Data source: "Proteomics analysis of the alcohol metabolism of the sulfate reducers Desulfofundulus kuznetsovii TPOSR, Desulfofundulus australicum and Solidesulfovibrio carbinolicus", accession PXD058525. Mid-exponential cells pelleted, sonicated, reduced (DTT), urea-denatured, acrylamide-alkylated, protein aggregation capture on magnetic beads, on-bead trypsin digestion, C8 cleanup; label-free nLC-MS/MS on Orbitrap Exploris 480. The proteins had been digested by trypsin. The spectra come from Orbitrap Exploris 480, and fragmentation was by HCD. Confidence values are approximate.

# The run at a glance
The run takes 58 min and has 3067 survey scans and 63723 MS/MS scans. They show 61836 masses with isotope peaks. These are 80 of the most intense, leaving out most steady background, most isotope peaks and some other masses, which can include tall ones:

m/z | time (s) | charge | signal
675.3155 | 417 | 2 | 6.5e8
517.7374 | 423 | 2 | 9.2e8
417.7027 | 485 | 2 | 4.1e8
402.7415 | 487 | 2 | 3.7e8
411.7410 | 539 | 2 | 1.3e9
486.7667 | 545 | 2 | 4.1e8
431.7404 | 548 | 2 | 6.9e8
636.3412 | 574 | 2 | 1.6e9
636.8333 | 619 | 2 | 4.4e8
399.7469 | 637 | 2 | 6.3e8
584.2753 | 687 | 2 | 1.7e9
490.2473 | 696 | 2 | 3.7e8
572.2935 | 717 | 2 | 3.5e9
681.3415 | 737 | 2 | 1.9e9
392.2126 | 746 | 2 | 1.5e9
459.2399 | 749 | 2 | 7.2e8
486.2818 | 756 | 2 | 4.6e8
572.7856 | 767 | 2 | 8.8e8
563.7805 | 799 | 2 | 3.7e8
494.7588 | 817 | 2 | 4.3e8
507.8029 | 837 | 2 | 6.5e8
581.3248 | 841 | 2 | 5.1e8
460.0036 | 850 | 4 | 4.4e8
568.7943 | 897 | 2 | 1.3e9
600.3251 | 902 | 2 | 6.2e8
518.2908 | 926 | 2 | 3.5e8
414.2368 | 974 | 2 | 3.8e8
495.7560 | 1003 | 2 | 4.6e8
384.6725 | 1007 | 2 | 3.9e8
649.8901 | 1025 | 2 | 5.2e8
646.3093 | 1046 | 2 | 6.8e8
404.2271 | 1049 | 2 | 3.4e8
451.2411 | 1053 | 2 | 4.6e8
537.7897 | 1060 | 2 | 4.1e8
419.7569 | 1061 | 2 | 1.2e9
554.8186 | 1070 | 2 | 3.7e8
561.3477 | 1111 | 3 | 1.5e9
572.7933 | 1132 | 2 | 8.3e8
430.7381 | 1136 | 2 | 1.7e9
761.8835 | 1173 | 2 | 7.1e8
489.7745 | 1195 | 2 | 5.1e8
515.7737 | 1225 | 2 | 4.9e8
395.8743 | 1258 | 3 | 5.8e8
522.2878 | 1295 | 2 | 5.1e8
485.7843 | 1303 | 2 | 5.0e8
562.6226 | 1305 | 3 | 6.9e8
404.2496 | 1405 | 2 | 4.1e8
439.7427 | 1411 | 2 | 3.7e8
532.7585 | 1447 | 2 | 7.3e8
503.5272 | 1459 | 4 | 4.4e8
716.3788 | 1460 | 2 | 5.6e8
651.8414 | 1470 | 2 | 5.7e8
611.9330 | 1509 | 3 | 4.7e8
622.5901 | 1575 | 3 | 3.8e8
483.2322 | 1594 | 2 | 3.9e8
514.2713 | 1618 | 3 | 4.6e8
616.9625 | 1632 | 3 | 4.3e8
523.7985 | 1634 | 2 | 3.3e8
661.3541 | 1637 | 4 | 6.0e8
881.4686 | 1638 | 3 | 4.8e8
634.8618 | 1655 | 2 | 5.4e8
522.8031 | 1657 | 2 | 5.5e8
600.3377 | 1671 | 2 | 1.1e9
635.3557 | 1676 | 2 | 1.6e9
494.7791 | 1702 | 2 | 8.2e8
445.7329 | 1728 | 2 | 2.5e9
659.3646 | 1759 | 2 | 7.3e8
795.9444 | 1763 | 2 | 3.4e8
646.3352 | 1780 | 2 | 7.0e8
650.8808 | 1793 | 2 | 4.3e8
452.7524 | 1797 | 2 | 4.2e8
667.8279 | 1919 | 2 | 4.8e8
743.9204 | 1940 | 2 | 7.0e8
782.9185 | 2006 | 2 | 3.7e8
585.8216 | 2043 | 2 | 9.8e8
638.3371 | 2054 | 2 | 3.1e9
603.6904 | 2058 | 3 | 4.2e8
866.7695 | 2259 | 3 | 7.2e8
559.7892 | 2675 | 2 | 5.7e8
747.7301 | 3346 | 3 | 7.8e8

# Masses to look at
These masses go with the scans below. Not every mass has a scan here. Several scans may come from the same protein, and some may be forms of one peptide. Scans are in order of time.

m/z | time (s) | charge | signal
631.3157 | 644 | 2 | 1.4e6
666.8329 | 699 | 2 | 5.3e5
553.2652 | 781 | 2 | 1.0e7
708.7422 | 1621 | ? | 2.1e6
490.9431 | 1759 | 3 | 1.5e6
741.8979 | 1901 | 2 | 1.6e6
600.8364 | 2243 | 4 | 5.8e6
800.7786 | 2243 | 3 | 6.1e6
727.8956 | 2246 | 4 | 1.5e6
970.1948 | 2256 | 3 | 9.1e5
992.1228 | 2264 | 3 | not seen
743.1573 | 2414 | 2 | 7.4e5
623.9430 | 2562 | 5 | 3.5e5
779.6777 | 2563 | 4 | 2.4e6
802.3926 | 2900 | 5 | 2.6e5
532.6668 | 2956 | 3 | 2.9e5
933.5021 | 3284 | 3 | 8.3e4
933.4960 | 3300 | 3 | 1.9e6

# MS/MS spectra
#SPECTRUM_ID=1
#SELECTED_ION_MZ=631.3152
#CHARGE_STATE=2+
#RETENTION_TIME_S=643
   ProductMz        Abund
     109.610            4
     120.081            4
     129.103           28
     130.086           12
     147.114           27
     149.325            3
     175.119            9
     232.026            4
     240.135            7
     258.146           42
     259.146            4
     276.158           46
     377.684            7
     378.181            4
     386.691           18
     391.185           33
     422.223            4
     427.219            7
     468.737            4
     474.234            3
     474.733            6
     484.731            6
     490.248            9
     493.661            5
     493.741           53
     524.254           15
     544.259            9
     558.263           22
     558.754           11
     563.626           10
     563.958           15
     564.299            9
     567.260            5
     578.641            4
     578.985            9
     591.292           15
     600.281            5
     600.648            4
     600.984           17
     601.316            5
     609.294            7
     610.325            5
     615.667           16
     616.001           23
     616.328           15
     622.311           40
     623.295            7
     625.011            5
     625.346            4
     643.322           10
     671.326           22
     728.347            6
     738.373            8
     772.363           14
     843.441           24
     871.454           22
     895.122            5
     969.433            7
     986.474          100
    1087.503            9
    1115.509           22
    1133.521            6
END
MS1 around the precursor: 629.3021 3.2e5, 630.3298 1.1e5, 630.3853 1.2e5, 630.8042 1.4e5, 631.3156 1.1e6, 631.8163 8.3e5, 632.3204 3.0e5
Identified fragments: 147.114 y1 +K | 276.158 y2 +E | 391.185 y3 +D | 490.248 y4 +V | 591.292 y5 +T | 738.373 y6 +F | 524.254 b4 | 671.326 b5 +F | 772.363 b6 +T | 386.691 b6^2+ | 871.454 b7 +V | 986.474 b8 +D | 493.741 b8^2+ | 1115.509 b9 +E | 558.263 b9^2+ | 129.103 y1-H2O | 130.086 y1-NH3 | 258.146 y2-H2O | 1087.503 y9-H2O | 544.259 y9-H2O^2+ | 377.684 b6-H2O^2+ | 378.181 b6-NH3^2+ | 427.219 b7-H2O^2+ | 969.433 b8-NH3 | 484.731 b8-H2O^2+ | 622.311 parent-H2O^2+ | 120.081 Imm-F
What it could be: {"RETHFTVDEK": "confident"}
Source protein: Protein translocase subunit SecA (secA, A0A4P6HRF0, Solidesulfovibrio carbinolicus)

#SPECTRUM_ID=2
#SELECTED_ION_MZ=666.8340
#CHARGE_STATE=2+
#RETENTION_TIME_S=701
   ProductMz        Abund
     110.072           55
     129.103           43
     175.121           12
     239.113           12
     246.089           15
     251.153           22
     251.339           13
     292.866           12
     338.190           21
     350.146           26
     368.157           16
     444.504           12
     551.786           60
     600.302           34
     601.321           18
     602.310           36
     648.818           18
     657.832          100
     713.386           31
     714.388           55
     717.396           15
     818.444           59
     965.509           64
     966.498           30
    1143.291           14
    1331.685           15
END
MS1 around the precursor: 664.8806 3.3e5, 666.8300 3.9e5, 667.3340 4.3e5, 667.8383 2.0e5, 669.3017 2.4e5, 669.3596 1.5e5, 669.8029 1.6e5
Identified fragments: 175.121 y1 +R | 717.396 y6 | 818.444 y7 +T | 965.509 y8 +F | 551.786 y9^2+ +H | 602.310 y10^2+ +T | 368.157 b3 +ETH | 600.302 y5-H2O | 350.146 b3-H2O | 657.832 parent-H2O^2+ | 239.113 TH internal | 110.072 Imm-H
What it could be: {"ETHFTVDEKAR": "confident"}
Source protein: Protein translocase subunit SecA (secA, A0A4P6HRF0, Solidesulfovibrio carbinolicus)

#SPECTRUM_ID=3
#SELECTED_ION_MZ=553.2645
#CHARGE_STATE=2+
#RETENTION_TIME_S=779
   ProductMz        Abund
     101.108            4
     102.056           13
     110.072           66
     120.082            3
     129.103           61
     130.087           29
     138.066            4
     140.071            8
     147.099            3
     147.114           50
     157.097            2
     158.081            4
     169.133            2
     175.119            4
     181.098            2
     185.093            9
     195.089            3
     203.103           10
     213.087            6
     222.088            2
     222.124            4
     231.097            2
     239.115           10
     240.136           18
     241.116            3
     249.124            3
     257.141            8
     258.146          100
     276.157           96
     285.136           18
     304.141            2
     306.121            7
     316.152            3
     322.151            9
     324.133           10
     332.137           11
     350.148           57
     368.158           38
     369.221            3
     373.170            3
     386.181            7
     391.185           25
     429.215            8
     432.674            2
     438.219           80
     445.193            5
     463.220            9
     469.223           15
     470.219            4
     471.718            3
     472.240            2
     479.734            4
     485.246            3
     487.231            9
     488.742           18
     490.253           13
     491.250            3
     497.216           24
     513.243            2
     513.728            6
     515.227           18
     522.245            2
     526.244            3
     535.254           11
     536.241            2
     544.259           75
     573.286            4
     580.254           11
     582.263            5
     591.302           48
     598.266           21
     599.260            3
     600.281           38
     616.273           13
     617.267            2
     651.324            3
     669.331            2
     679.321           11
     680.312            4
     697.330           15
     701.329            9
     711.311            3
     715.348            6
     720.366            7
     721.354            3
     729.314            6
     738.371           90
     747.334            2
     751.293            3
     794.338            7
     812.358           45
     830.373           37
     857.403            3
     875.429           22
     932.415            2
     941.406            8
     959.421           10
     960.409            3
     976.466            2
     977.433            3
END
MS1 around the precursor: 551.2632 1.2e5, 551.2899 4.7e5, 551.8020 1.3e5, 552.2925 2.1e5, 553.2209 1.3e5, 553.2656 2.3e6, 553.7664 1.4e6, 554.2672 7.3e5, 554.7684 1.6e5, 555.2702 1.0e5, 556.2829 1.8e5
Against scan 1, this peptide measures about 156.10 Da lighter. Recurring here: that scan's y1, y2, y3, y4, y5 and y6. Moved by the same mass: scan 1's b4 to 368.158 (b3 here), b5 to 515.227 (b4 here), b6 to 616.273 (b5 here), b7 to 715.348 (b6 here), b8 to 830.373 (b7 here).
Identified fragments: 147.114 y1 +K | 276.157 y2 +E | 391.185 y3 +D | 490.253 y4 +V | 591.302 y5 +T | 738.371 y6 +F | 875.429 y7 +H | 438.219 y7^2+ | 488.742 y8^2+ +T | 231.097 b2 +ET | 368.158 b3 +H | 515.227 b4 +F | 616.273 b5 +T | 715.348 b6 +V | 830.373 b7 +D | 959.421 b8 +E | 129.103 y1-H2O | 130.087 y1-NH3 | 258.146 y2-H2O | 373.170 y3-H2O | 472.240 y4-H2O | 573.286 y5-H2O | 720.366 y6-H2O | 429.215 y7-H2O^2+ | 479.734 y8-H2O^2+ | 213.087 b2-H2O | 350.148 b3-H2O | 497.216 b4-H2O | 598.266 b5-H2O | 697.330 b6-H2O | 812.358 b7-H2O | 941.406 b8-H2O | 102.056 a1 | 203.103 a2 | 487.231 a4 | 544.259 parent-H2O^2+ | 239.115 TH internal | 249.124 FT internal | 257.141 HF-CO internal | 285.136 HF internal | 316.152 TVD internal | 445.193 TVDE internal | 463.220 FTVD internal | 101.108 Imm-K | 110.072 Imm-H | 120.082 Imm-F
What it could be: {"ETHFTVDEK": "confident"}
Source protein: Protein translocase subunit SecA (secA, A0A4P6HRF0, Solidesulfovibrio carbinolicus)

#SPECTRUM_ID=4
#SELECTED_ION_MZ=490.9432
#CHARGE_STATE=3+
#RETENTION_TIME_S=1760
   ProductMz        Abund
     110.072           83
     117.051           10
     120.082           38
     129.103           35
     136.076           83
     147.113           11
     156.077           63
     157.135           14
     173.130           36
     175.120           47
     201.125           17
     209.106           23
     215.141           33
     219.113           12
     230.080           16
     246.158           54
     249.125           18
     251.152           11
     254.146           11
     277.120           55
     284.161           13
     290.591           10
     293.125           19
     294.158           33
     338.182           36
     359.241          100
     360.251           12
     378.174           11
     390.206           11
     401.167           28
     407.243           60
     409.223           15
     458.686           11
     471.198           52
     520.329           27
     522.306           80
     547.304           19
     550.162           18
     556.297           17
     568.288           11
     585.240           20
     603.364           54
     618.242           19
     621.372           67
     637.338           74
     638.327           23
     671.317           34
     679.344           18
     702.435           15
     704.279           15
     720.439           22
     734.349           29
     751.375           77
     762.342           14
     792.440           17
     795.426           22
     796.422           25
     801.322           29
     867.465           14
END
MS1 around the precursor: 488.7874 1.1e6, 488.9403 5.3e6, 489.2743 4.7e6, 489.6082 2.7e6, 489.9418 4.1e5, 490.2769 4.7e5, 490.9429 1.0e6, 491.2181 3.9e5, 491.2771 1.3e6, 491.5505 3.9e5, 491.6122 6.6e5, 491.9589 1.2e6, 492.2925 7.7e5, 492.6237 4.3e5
Identified fragments: 175.120 y1 +R | 246.158 y2 +A | 359.241 y3 +L | 522.306 y4 +Y | 637.338 y5 +D | 751.375 y6 +N | 294.158 b3 +GVH | 407.243 b4 +L | 520.329 b5 +I | 621.372 b6 +T | 720.439 b7 +V | 734.349 y6-NH3 | 603.364 b6-H2O | 702.435 b7-H2O | 129.103 a2 | 173.130 TV-CO internal | 201.125 TV internal | 215.141 IT internal | 230.080 ND internal | 251.152 HL internal | 110.072 Imm-H | 136.076 Imm-Y
What it could be: {"GVHLITVNDYLAR": "confident"}
Source protein: Protein translocase subunit SecA (secA, A0A4P6HRF0, Solidesulfovibrio carbinolicus)

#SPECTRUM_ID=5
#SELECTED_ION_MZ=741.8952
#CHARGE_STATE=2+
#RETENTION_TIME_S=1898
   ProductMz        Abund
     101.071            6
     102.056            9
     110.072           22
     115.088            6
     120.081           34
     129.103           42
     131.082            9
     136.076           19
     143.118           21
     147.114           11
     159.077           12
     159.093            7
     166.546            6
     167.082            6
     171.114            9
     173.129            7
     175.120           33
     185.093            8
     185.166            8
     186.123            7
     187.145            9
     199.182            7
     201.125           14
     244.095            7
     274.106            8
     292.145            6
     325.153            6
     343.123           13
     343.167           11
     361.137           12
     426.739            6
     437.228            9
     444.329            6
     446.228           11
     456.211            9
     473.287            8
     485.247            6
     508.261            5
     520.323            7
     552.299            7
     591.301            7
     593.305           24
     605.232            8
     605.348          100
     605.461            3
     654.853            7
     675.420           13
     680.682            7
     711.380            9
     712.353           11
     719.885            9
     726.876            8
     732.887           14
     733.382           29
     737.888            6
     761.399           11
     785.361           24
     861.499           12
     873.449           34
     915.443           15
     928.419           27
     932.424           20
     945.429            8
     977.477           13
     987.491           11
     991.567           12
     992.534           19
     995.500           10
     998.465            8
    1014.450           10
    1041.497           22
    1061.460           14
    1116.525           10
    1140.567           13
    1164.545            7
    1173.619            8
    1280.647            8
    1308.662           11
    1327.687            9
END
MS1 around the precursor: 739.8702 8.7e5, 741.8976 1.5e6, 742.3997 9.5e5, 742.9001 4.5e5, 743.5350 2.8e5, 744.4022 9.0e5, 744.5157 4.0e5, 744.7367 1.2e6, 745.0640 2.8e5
Identified fragments: no assignments
What it could be: no confident match

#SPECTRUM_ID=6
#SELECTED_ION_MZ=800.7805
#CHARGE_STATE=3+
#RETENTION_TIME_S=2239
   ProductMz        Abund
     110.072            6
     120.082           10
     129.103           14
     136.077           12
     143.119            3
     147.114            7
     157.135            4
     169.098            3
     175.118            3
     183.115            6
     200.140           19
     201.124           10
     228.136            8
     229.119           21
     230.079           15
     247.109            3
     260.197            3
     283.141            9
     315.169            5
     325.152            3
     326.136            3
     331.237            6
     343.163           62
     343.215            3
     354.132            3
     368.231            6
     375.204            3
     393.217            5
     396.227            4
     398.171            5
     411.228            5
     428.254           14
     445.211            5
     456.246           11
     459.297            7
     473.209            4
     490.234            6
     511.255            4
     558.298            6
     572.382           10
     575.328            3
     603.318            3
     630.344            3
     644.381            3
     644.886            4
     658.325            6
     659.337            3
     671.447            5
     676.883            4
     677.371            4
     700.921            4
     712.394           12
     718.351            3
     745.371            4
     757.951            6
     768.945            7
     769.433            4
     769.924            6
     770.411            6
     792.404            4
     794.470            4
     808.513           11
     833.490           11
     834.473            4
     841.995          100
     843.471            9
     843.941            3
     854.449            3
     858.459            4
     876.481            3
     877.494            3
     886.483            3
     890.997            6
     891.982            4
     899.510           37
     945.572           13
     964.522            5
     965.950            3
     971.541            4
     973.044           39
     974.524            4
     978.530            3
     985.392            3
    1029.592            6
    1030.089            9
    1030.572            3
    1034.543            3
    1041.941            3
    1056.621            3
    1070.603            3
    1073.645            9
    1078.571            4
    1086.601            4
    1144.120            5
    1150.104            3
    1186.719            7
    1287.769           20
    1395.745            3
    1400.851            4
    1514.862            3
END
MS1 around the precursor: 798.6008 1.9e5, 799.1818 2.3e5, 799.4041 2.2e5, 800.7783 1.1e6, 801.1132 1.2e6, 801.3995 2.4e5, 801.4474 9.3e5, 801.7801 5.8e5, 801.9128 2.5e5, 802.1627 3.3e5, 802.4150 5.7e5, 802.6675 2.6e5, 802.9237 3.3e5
Identified fragments: 147.114 y1 +K | 260.197 y2 +L | 331.237 y3 +A | 459.297 y4 +Q | 572.382 y5 +L | 671.447 y6 +V | 808.513 y7 +H | 945.572 y8 +H | 1073.645 y9 +Q | 1186.719 y10 +L | 1287.769 y11 +T | 644.381 y11^2+ | 1400.851 y12 +I | 700.921 y12^2+ | 757.951 y13^2+ +N | 841.995 y15^2+ +PA | 899.510 y16^2+ +D | 973.044 y17^2+ +F | 1029.592 y18^2+ +L | 1086.601 y19^2+ +N | 1144.120 y20^2+ +D | 229.119 b2 +ID | 343.163 b3 +N | 456.246 b4 +L | 603.318 b5 +F | 718.351 b6 +D | 129.103 y1-H2O | 1056.621 y9-NH3 | 833.490 y15-NH3^2+ | 890.997 y16-NH3^2+ | 964.522 y17-NH3^2+ | 325.152 b3-H2O | 326.136 b3-NH3 | 201.124 a2 | 315.169 a3 | 428.254 a4 | 575.328 a5 | 169.098 PA internal | 200.140 NL-CO internal | 228.136 NL internal | 230.079 DN internal | 283.141 PAN internal | 375.204 NLF internal | 396.227 PANI internal | 398.171 DPAN internal | 490.234 DNLF internal | 110.072 Imm-H | 120.082 Imm-F | 644.886 y11^2+ isotope | 1030.089 y18^2+ isotope
What it could be: {"IDNLFDPANITLQHHVLQALK": "confident"}
Source protein: Protein translocase subunit SecA (secA, A0A4P6HRF0, Solidesulfovibrio carbinolicus)

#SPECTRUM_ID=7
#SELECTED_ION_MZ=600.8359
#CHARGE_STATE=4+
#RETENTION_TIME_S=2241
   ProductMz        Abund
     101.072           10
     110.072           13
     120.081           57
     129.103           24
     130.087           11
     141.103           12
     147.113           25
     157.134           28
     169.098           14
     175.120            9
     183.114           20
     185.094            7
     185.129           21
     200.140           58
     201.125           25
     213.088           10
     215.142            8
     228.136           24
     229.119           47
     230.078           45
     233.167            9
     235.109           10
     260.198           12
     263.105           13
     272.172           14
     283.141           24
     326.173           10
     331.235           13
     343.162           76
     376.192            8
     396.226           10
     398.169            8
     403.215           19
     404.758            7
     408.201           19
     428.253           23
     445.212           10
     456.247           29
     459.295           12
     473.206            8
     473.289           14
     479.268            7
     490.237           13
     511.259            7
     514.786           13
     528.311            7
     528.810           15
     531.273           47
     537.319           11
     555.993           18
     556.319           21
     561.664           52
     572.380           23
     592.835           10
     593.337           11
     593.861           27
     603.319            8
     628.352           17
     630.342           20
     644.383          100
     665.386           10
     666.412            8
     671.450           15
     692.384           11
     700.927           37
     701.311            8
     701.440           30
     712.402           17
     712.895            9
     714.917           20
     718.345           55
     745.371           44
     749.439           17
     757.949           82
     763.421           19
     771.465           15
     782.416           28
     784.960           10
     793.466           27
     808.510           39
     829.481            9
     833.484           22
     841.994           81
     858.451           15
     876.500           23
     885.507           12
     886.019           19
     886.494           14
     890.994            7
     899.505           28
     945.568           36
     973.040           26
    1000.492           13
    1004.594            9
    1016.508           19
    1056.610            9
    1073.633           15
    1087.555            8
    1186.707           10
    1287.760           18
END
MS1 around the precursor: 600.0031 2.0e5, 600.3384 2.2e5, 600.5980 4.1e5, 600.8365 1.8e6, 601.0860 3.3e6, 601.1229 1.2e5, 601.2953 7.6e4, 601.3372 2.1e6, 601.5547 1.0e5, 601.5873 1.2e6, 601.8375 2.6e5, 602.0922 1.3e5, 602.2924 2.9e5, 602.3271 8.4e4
The same neutral mass as scan 6, at another charge and at about the same time. Shared peaks include that scan's y10, y11, y11^2+, y12^2+, y13^2+, y15^2+, y16^2+ and y17^2+.
Identified fragments: 147.113 y1 +K | 260.198 y2 +L | 331.235 y3 +A | 459.295 y4 +Q | 572.380 y5 +L | 671.450 y6 +V | 808.510 y7 +H | 404.758 y7^2+ | 945.568 y8 +H | 473.289 y8^2+ | 1073.633 y9 +Q | 537.319 y9^2+ | 1186.707 y10 +L | 593.861 y10^2+ | 1287.760 y11 +T | 644.383 y11^2+ | 700.927 y12^2+ +I | 757.949 y13^2+ +N | 793.466 y14^2+ +A | 841.994 y15^2+ +P | 561.664 y15^3+ | 899.505 y16^2+ +D | 973.040 y17^2+ +F | 229.119 b2 +ID | 343.162 b3 +N | 456.247 b4 +L | 603.319 b5 +F | 718.345 b6 +D | 129.103 y1-H2O | 130.087 y1-NH3 | 1056.610 y9-NH3 | 749.439 y13-NH3^2+ | 784.960 y14-NH3^2+ | 833.484 y15-NH3^2+ | 890.994 y16-NH3^2+ | 701.311 b6-NH3 | 201.125 a2 | 428.253 a4 | 141.103 PA-CO internal | 157.134 AL-CO internal | 169.098 PA internal | 185.094 DP-CO internal | 185.129 AL internal | 200.140 NL-CO internal | 213.088 DP internal | 215.142 IT internal | 228.136 NL internal | 230.078 DN internal | 235.109 FD-CO internal | 263.105 FD internal | 283.141 PAN internal | 376.192 LFD internal | 396.226 PANI internal | 398.169 DPAN internal | 101.072 Imm-Q | 110.072 Imm-H | 120.081 Imm-F
What it could be: {"IDNLFDPANITLQHHVLQALK": "confident"}
Source protein: Protein translocase subunit SecA (secA, A0A4P6HRF0, Solidesulfovibrio carbinolicus)

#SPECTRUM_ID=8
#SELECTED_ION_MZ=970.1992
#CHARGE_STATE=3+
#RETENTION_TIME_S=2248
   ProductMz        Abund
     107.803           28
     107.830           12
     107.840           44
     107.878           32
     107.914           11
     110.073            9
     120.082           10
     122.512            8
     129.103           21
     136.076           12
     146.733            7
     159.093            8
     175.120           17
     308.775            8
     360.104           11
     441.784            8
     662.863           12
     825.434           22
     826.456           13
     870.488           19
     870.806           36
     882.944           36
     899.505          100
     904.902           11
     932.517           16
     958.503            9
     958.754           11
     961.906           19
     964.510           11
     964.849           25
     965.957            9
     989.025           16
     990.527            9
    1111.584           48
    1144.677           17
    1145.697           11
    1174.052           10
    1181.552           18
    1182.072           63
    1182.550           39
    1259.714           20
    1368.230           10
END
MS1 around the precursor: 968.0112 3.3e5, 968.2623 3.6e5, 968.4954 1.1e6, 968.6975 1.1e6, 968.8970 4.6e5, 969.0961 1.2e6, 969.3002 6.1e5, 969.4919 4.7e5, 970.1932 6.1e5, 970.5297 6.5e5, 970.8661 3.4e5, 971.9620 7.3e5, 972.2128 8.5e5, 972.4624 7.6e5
Identified fragments: 175.120 y1 +R | 932.517 y8 | 1144.677 y10 +VL | 1259.714 y11 +D | 899.505 y16^2+ | 826.456 b7 | 1111.584 b10 +VAD | 662.863 b12^2+ +GR | 825.434 b15^2+ +PLD | 882.944 b16^2+ +D | 989.025 b18^2+ +VL | 964.510 parent-NH3^3+ | 120.082 Imm-F | 964.849 parent-NH3^3+ isotope
What it could be: {"VAELRQEVADGRPLDDVLPETFAIVR": "probable"}
Source protein: Protein translocase subunit SecA (secA, A0A4P6HRF0, Solidesulfovibrio carbinolicus)

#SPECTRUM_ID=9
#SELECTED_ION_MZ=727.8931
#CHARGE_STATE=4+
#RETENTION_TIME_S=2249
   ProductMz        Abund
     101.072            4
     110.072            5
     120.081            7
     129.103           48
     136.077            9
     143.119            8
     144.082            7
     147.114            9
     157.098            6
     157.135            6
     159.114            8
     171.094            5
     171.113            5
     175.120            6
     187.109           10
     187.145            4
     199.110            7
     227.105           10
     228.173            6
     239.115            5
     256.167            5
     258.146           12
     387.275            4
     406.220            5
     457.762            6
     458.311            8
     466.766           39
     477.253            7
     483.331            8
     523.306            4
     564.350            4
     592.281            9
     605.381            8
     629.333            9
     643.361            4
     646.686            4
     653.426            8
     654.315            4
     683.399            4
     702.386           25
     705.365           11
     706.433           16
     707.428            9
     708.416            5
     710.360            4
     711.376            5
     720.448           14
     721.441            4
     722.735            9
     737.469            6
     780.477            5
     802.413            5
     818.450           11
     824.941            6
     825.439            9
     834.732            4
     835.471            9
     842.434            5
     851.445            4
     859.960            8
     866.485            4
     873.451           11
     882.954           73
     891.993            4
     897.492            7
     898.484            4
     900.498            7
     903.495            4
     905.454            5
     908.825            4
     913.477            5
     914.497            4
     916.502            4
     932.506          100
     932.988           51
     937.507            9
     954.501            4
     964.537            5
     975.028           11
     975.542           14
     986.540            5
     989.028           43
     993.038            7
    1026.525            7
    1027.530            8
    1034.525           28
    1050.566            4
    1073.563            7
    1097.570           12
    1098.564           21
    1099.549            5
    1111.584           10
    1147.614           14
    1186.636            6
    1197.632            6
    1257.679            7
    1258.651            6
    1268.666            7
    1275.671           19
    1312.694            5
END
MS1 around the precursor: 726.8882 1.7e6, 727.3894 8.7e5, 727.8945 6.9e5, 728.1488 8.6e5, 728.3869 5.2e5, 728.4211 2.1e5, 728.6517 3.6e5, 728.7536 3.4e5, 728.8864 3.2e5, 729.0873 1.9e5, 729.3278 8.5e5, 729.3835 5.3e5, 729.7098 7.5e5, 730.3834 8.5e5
The same neutral mass as scan 8, in a different charge state and at about the same time. Recurring here: scan 8's b10, b15^2+, b16^2+, b18^2+ and y1.
Identified fragments: 175.120 y1 +R | 387.275 y3 +IV | 458.311 y4 +A | 605.381 y5 +F | 706.433 y6 +T | 835.471 y7 +E | 466.766 y8^2+ +P | 523.306 y9^2+ +L | 171.113 b2 +VA | 1111.584 b10 | 711.376 b13^2+ +GRP | 825.439 b15^2+ +LD | 882.954 b16^2+ +D | 989.028 b18^2+ +VL | 818.450 y7-NH3 | 457.762 y8-H2O^2+ | 1097.570 y20-H2O^2+ | 702.386 b13-H2O^2+ | 143.119 a2 | 101.072 Imm-Q | 120.081 Imm-F
What it could be: {"VAELRQEVADGRPLDDVLPETFAIVR": "probable"}
Source protein: Protein translocase subunit SecA (secA, A0A4P6HRF0, Solidesulfovibrio carbinolicus)

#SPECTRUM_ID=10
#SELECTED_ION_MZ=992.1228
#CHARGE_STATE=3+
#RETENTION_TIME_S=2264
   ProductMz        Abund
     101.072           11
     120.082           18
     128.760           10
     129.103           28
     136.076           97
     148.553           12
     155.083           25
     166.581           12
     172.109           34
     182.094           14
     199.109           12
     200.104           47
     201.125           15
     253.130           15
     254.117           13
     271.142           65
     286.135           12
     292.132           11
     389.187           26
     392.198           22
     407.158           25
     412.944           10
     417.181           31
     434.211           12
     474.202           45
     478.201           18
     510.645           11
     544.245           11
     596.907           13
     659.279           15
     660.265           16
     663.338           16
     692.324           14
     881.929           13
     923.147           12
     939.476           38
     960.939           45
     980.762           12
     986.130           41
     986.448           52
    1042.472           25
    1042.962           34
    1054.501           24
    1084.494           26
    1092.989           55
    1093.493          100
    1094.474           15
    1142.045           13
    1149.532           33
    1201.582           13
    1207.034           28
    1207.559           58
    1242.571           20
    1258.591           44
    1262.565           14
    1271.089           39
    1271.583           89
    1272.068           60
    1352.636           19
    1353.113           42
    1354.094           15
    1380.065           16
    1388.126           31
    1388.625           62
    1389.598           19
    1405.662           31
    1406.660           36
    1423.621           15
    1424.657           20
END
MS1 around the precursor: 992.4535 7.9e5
Identified fragments: 392.198 y3 +NMK | 254.117 y4^2+ +D | 663.338 y5 +R | 939.476 y7 +YL | 1201.582 y9 +FD | 1258.591 y10 +G | 1405.662 y11 +F | 960.939 y16^2+ | 1042.472 y17^2+ +Y | 1092.989 y18^2+ +T | 1149.532 y19^2+ +I | 1207.034 y20^2+ +D | 1242.571 y21^2+ +A | 1271.089 y22^2+ +G | 1352.636 y23^2+ +Y | 1388.126 y24^2+ +A | 1423.621 y25^2+ +A | 200.104 b2 +QA | 271.142 b3 +A | 434.211 b4 +Y | 1054.501 b10 | 129.103 y1-H2O | 1388.625 y11-NH3 | 1084.494 y18-NH3^2+ | 1262.565 y22-NH3^2+ | 182.094 b2-H2O | 253.130 b3-H2O | 417.181 b4-NH3 | 474.202 b5-NH3 | 544.245 b6-H2O | 659.279 b7-H2O | 660.265 b7-NH3 | 1093.493 b11-H2O | 1094.474 b11-NH3 | 101.072 a1 | 172.109 a2 | 986.130 parent-H2O^3+ | 986.448 parent-NH3^3+ | 292.132 AYG internal | 407.158 YGAD internal | 120.082 Imm-F | 136.076 Imm-Y | 1271.583 y22^2+ isotope | 1406.660 y11 isotope
What it could be: {"QAAYGADITYGTNNEFGFDYLRDNMK": "confident"}
Source protein: Protein translocase subunit SecA (secA, A0A4P6HRF0, Solidesulfovibrio carbinolicus)

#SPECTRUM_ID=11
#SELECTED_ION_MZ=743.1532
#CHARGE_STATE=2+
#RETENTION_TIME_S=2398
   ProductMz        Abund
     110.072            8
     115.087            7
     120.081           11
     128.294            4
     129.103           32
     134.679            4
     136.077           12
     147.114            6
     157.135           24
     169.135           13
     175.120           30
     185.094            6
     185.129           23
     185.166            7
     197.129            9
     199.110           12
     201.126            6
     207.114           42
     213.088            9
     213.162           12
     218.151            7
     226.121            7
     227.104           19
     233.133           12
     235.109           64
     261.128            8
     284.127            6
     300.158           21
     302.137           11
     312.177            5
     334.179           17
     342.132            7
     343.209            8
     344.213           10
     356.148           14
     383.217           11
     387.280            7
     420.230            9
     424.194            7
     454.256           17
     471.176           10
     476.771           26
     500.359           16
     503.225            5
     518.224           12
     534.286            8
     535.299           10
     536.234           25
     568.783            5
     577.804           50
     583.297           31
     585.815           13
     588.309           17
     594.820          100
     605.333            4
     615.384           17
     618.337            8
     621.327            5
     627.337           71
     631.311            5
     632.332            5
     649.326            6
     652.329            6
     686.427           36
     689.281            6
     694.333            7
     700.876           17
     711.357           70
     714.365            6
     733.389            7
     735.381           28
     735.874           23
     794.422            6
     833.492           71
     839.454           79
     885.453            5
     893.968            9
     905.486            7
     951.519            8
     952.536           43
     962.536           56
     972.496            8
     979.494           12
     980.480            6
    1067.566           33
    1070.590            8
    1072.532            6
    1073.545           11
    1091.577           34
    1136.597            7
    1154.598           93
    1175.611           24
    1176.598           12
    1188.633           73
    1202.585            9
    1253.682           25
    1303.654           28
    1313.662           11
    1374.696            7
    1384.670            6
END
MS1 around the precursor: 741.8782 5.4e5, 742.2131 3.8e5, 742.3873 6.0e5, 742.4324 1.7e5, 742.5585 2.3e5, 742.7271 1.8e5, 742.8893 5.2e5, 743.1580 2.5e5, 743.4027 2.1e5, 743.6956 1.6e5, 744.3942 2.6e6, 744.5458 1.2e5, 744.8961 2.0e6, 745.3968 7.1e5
Identified fragments: no assignments
What it could be: no peptide assigned

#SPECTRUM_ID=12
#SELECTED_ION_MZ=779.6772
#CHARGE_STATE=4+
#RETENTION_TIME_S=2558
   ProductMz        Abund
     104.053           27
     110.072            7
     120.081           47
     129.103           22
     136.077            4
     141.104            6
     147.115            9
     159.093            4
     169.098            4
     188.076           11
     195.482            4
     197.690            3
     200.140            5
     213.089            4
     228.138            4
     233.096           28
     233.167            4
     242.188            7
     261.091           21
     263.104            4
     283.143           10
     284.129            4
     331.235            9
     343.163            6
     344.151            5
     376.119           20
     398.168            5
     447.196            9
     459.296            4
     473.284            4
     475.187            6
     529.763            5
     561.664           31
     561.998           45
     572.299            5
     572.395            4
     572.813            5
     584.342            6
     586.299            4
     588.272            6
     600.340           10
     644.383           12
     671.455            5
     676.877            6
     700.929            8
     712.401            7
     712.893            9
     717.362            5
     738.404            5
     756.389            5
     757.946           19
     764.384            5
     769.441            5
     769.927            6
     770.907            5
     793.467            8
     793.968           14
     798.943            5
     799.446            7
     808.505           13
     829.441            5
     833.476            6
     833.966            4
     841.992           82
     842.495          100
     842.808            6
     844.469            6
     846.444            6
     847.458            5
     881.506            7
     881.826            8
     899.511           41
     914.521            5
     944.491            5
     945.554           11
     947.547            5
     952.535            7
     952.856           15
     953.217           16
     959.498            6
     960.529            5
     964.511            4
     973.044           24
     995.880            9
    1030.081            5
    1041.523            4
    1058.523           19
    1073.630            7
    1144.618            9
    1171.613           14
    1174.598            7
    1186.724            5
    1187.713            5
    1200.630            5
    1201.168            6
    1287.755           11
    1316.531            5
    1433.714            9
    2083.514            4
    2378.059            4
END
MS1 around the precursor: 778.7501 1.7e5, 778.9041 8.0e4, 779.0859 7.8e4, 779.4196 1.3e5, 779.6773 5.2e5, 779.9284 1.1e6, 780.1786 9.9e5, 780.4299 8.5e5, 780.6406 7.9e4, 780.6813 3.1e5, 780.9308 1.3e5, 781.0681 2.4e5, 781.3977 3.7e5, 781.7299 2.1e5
Against scan 6, the neutral mass is about 715.36 Da heavier. The peaks in common include scan 6's y10, y11, y11^2+, y12^2+, y13^2+, y15^2+, y16^2+ and y17^2+. Moved by the same mass: scan 6's b2 to 944.491 (b8 here), b3 to 1058.523 (b9 here), b4 to 1171.613 (b10 here), b6 to 1433.714 (b12 here).
Identified fragments: 147.115 y1 +K | 331.235 y3 +AL | 459.296 y4 +Q | 671.455 y6 +VL | 808.505 y7 +H | 945.554 y8 +H | 473.284 y8^2+ | 1073.630 y9 +Q | 1186.724 y10 +L | 1287.755 y11 +T | 644.383 y11^2+ | 700.929 y12^2+ +I | 757.946 y13^2+ +N | 793.467 y14^2+ +A | 841.992 y15^2+ +P | 561.664 y15^3+ | 899.511 y16^2+ +D | 973.044 y17^2+ +F | 952.535 y25^3+ | 261.091 b2 +ME | 376.119 b3 +D | 475.187 b4 +V | 588.272 b5 +L | 829.441 b7 +KI | 944.491 b8 +D | 1058.523 b9 +N | 529.763 b9^2+ | 1171.613 b10 +L | 586.299 b10^2+ | 1433.714 b12 +FD | 717.362 b12^2+ | 129.103 y1-H2O | 242.188 y2-H2O | 833.476 y15-NH3^2+ | 964.511 y17-NH3^2+ | 233.096 a2 | 447.196 a4 | 141.104 PA-CO internal | 169.098 PA internal | 213.089 DP internal | 263.104 FD internal | 283.143 PAN internal | 343.163 IDN internal | 398.168 DPAN internal | 104.053 Imm-M | 110.072 Imm-H | 120.081 Imm-F | 561.998 y15^3+ isotope | 793.968 y14^2+ isotope | 842.495 y15^2+ isotope
What it could be: {"MEDVLKIDNLFDPANITLQHHVLQALK": "confident"}
Source protein: Protein translocase subunit SecA (secA, A0A4P6HRF0, Solidesulfovibrio carbinolicus)

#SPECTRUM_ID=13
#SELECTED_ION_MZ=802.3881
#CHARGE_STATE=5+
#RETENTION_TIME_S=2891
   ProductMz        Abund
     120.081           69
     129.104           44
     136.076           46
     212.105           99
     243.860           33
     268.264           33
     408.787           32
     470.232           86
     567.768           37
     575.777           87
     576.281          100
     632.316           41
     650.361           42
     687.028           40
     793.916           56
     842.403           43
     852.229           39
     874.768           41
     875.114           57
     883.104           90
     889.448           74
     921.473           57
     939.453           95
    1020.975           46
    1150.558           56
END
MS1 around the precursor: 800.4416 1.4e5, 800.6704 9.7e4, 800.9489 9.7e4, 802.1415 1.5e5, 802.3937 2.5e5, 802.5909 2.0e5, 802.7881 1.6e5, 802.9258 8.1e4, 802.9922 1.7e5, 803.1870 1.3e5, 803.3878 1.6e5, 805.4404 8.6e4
Identified fragments: no assignments
What it could be: unknown

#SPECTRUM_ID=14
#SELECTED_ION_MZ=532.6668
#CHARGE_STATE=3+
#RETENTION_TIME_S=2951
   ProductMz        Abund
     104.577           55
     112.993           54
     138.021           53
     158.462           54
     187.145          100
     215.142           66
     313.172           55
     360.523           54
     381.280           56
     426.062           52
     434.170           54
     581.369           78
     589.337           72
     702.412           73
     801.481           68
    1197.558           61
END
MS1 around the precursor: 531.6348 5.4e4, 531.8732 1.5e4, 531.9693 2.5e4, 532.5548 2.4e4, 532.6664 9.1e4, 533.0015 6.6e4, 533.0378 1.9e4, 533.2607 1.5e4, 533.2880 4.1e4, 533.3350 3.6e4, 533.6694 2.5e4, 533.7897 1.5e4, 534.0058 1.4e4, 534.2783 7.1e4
Identified fragments: 589.337 y6 | 702.412 y7 +L | 801.481 y8 +V | 215.142 b2 +TL | 581.369 b6-H2O | 187.145 a2
What it could be: {"TLVATLPVVLNALSGK": "probable"}
Source protein: Protein translocase subunit SecA (secA, A0A4P6HRF0, Solidesulfovibrio carbinolicus)

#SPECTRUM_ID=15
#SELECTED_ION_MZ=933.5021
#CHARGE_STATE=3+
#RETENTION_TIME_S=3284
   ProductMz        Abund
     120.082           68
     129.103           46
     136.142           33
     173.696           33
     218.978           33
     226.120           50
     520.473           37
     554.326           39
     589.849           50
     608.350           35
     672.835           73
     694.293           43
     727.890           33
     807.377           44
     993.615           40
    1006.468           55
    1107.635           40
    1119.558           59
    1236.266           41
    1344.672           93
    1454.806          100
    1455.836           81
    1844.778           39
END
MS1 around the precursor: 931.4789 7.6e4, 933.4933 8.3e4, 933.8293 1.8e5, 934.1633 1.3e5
Identified fragments: 694.293 y6 | 807.377 y7 +L | 1006.468 y9 +QA | 1119.558 y10 +I | 1344.672 y12 +PQ | 672.835 y12^2+ | 993.615 b9 | 1107.635 b10 +N | 554.326 b10^2+ | 589.849 b11^2+ +A | 1454.806 b13 +FE | 727.890 b13^2+ | 226.120 PQ internal | 120.082 Imm-F
What it could be: {"SLRPLIEAINAFEPQIQALSDDAMR": "probable"}
Source protein: Protein translocase subunit SecA (secA, A0A4P6HRF0, Solidesulfovibrio carbinolicus)

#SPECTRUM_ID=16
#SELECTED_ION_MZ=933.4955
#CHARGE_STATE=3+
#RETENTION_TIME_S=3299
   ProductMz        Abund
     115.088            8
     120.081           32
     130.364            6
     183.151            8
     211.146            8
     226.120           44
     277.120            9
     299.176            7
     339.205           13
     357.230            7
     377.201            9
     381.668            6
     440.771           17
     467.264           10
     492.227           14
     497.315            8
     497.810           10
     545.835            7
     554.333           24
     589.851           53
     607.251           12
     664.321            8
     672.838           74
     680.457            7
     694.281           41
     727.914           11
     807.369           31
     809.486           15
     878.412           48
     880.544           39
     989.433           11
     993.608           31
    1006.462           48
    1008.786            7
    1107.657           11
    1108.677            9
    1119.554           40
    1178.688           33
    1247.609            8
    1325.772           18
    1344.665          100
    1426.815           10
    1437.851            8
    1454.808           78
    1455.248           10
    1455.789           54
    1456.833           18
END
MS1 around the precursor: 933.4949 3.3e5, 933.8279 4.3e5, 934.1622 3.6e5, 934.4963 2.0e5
Same precursor as scan 15 and at about the same time. The peaks in common include scan 15's b11^2+, b13, y6, y7, y9, y10, y12 and y12^2+.
Identified fragments: 377.201 y3 +AMR | 492.227 y4 +D | 607.251 y5 +D | 694.281 y6 +S | 807.369 y7 +L | 878.412 y8 +A | 1006.462 y9 +Q | 1119.554 y10 +I | 1247.609 y11 +Q | 1344.665 y12 +P | 672.838 y12^2+ | 357.230 b3 +SLR | 680.457 b6 +PLI | 809.486 b7 +E | 880.544 b8 +A | 440.771 b8^2+ | 993.608 b9 +I | 497.315 b9^2+ | 1107.657 b10 +N | 554.333 b10^2+ | 1178.688 b11 +A | 589.851 b11^2+ | 1325.772 b12 +F | 1454.808 b13 +E | 727.914 b13^2+ | 989.433 y9-NH3 | 664.321 y12-NH3^2+ | 1426.815 a13 | 183.151 PL-CO internal | 211.146 PL internal | 226.120 PQ internal | 277.120 FE internal | 299.176 AIN internal | 339.205 PQI internal | 467.264 PQIQ internal | 120.081 Imm-F
What it could be: {"SLRPLIEAINAFEPQIQALSDDAMR": "confident"}
Source protein: Protein translocase subunit SecA (secA, A0A4P6HRF0, Solidesulfovibrio carbinolicus)

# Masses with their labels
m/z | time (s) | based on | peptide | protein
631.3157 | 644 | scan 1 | RETHFTVDEK | secA
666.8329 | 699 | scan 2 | ETHFTVDEKAR | secA
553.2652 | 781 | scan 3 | ETHFTVDEK | secA
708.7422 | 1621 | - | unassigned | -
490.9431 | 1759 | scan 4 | GVHLITVNDYLAR | secA
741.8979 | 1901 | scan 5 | unassigned | -
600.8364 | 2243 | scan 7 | IDNLFDPANITLQHHVLQALK | secA
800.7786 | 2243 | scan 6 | IDNLFDPANITLQHHVLQALK | secA
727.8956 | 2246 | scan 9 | VAELRQEVADGRPLDDVLPETFAIVR | secA
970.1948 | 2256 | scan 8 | VAELRQEVADGRPLDDVLPETFAIVR | secA
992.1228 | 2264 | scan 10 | QAAYGADITYGTNNEFGFDYLRDNMK | secA
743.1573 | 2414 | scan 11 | unassigned | -
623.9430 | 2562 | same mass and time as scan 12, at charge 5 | MEDVLKIDNLFDPANITLQHHVLQALK | secA
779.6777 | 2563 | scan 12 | MEDVLKIDNLFDPANITLQHHVLQALK | secA
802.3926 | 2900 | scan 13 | unassigned | -
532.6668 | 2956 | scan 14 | TLVATLPVVLNALSGK | secA
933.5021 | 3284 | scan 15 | SLRPLIEAINAFEPQIQALSDDAMR | secA
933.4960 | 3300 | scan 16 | SLRPLIEAINAFEPQIQALSDDAMR | secA

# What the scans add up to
- Scans 1, 2, 3, 4, 6, 7, 8, 9, 10, 12, 14, 15 and 16: 10 peptides of Protein translocase subunit SecA (secA, A0A4P6HRF0, Solidesulfovibrio carbinolicus). These scans cover residues 20-44, 47-72, 109-137, 167-192, 248-259 and 271-297 of its 838 residues.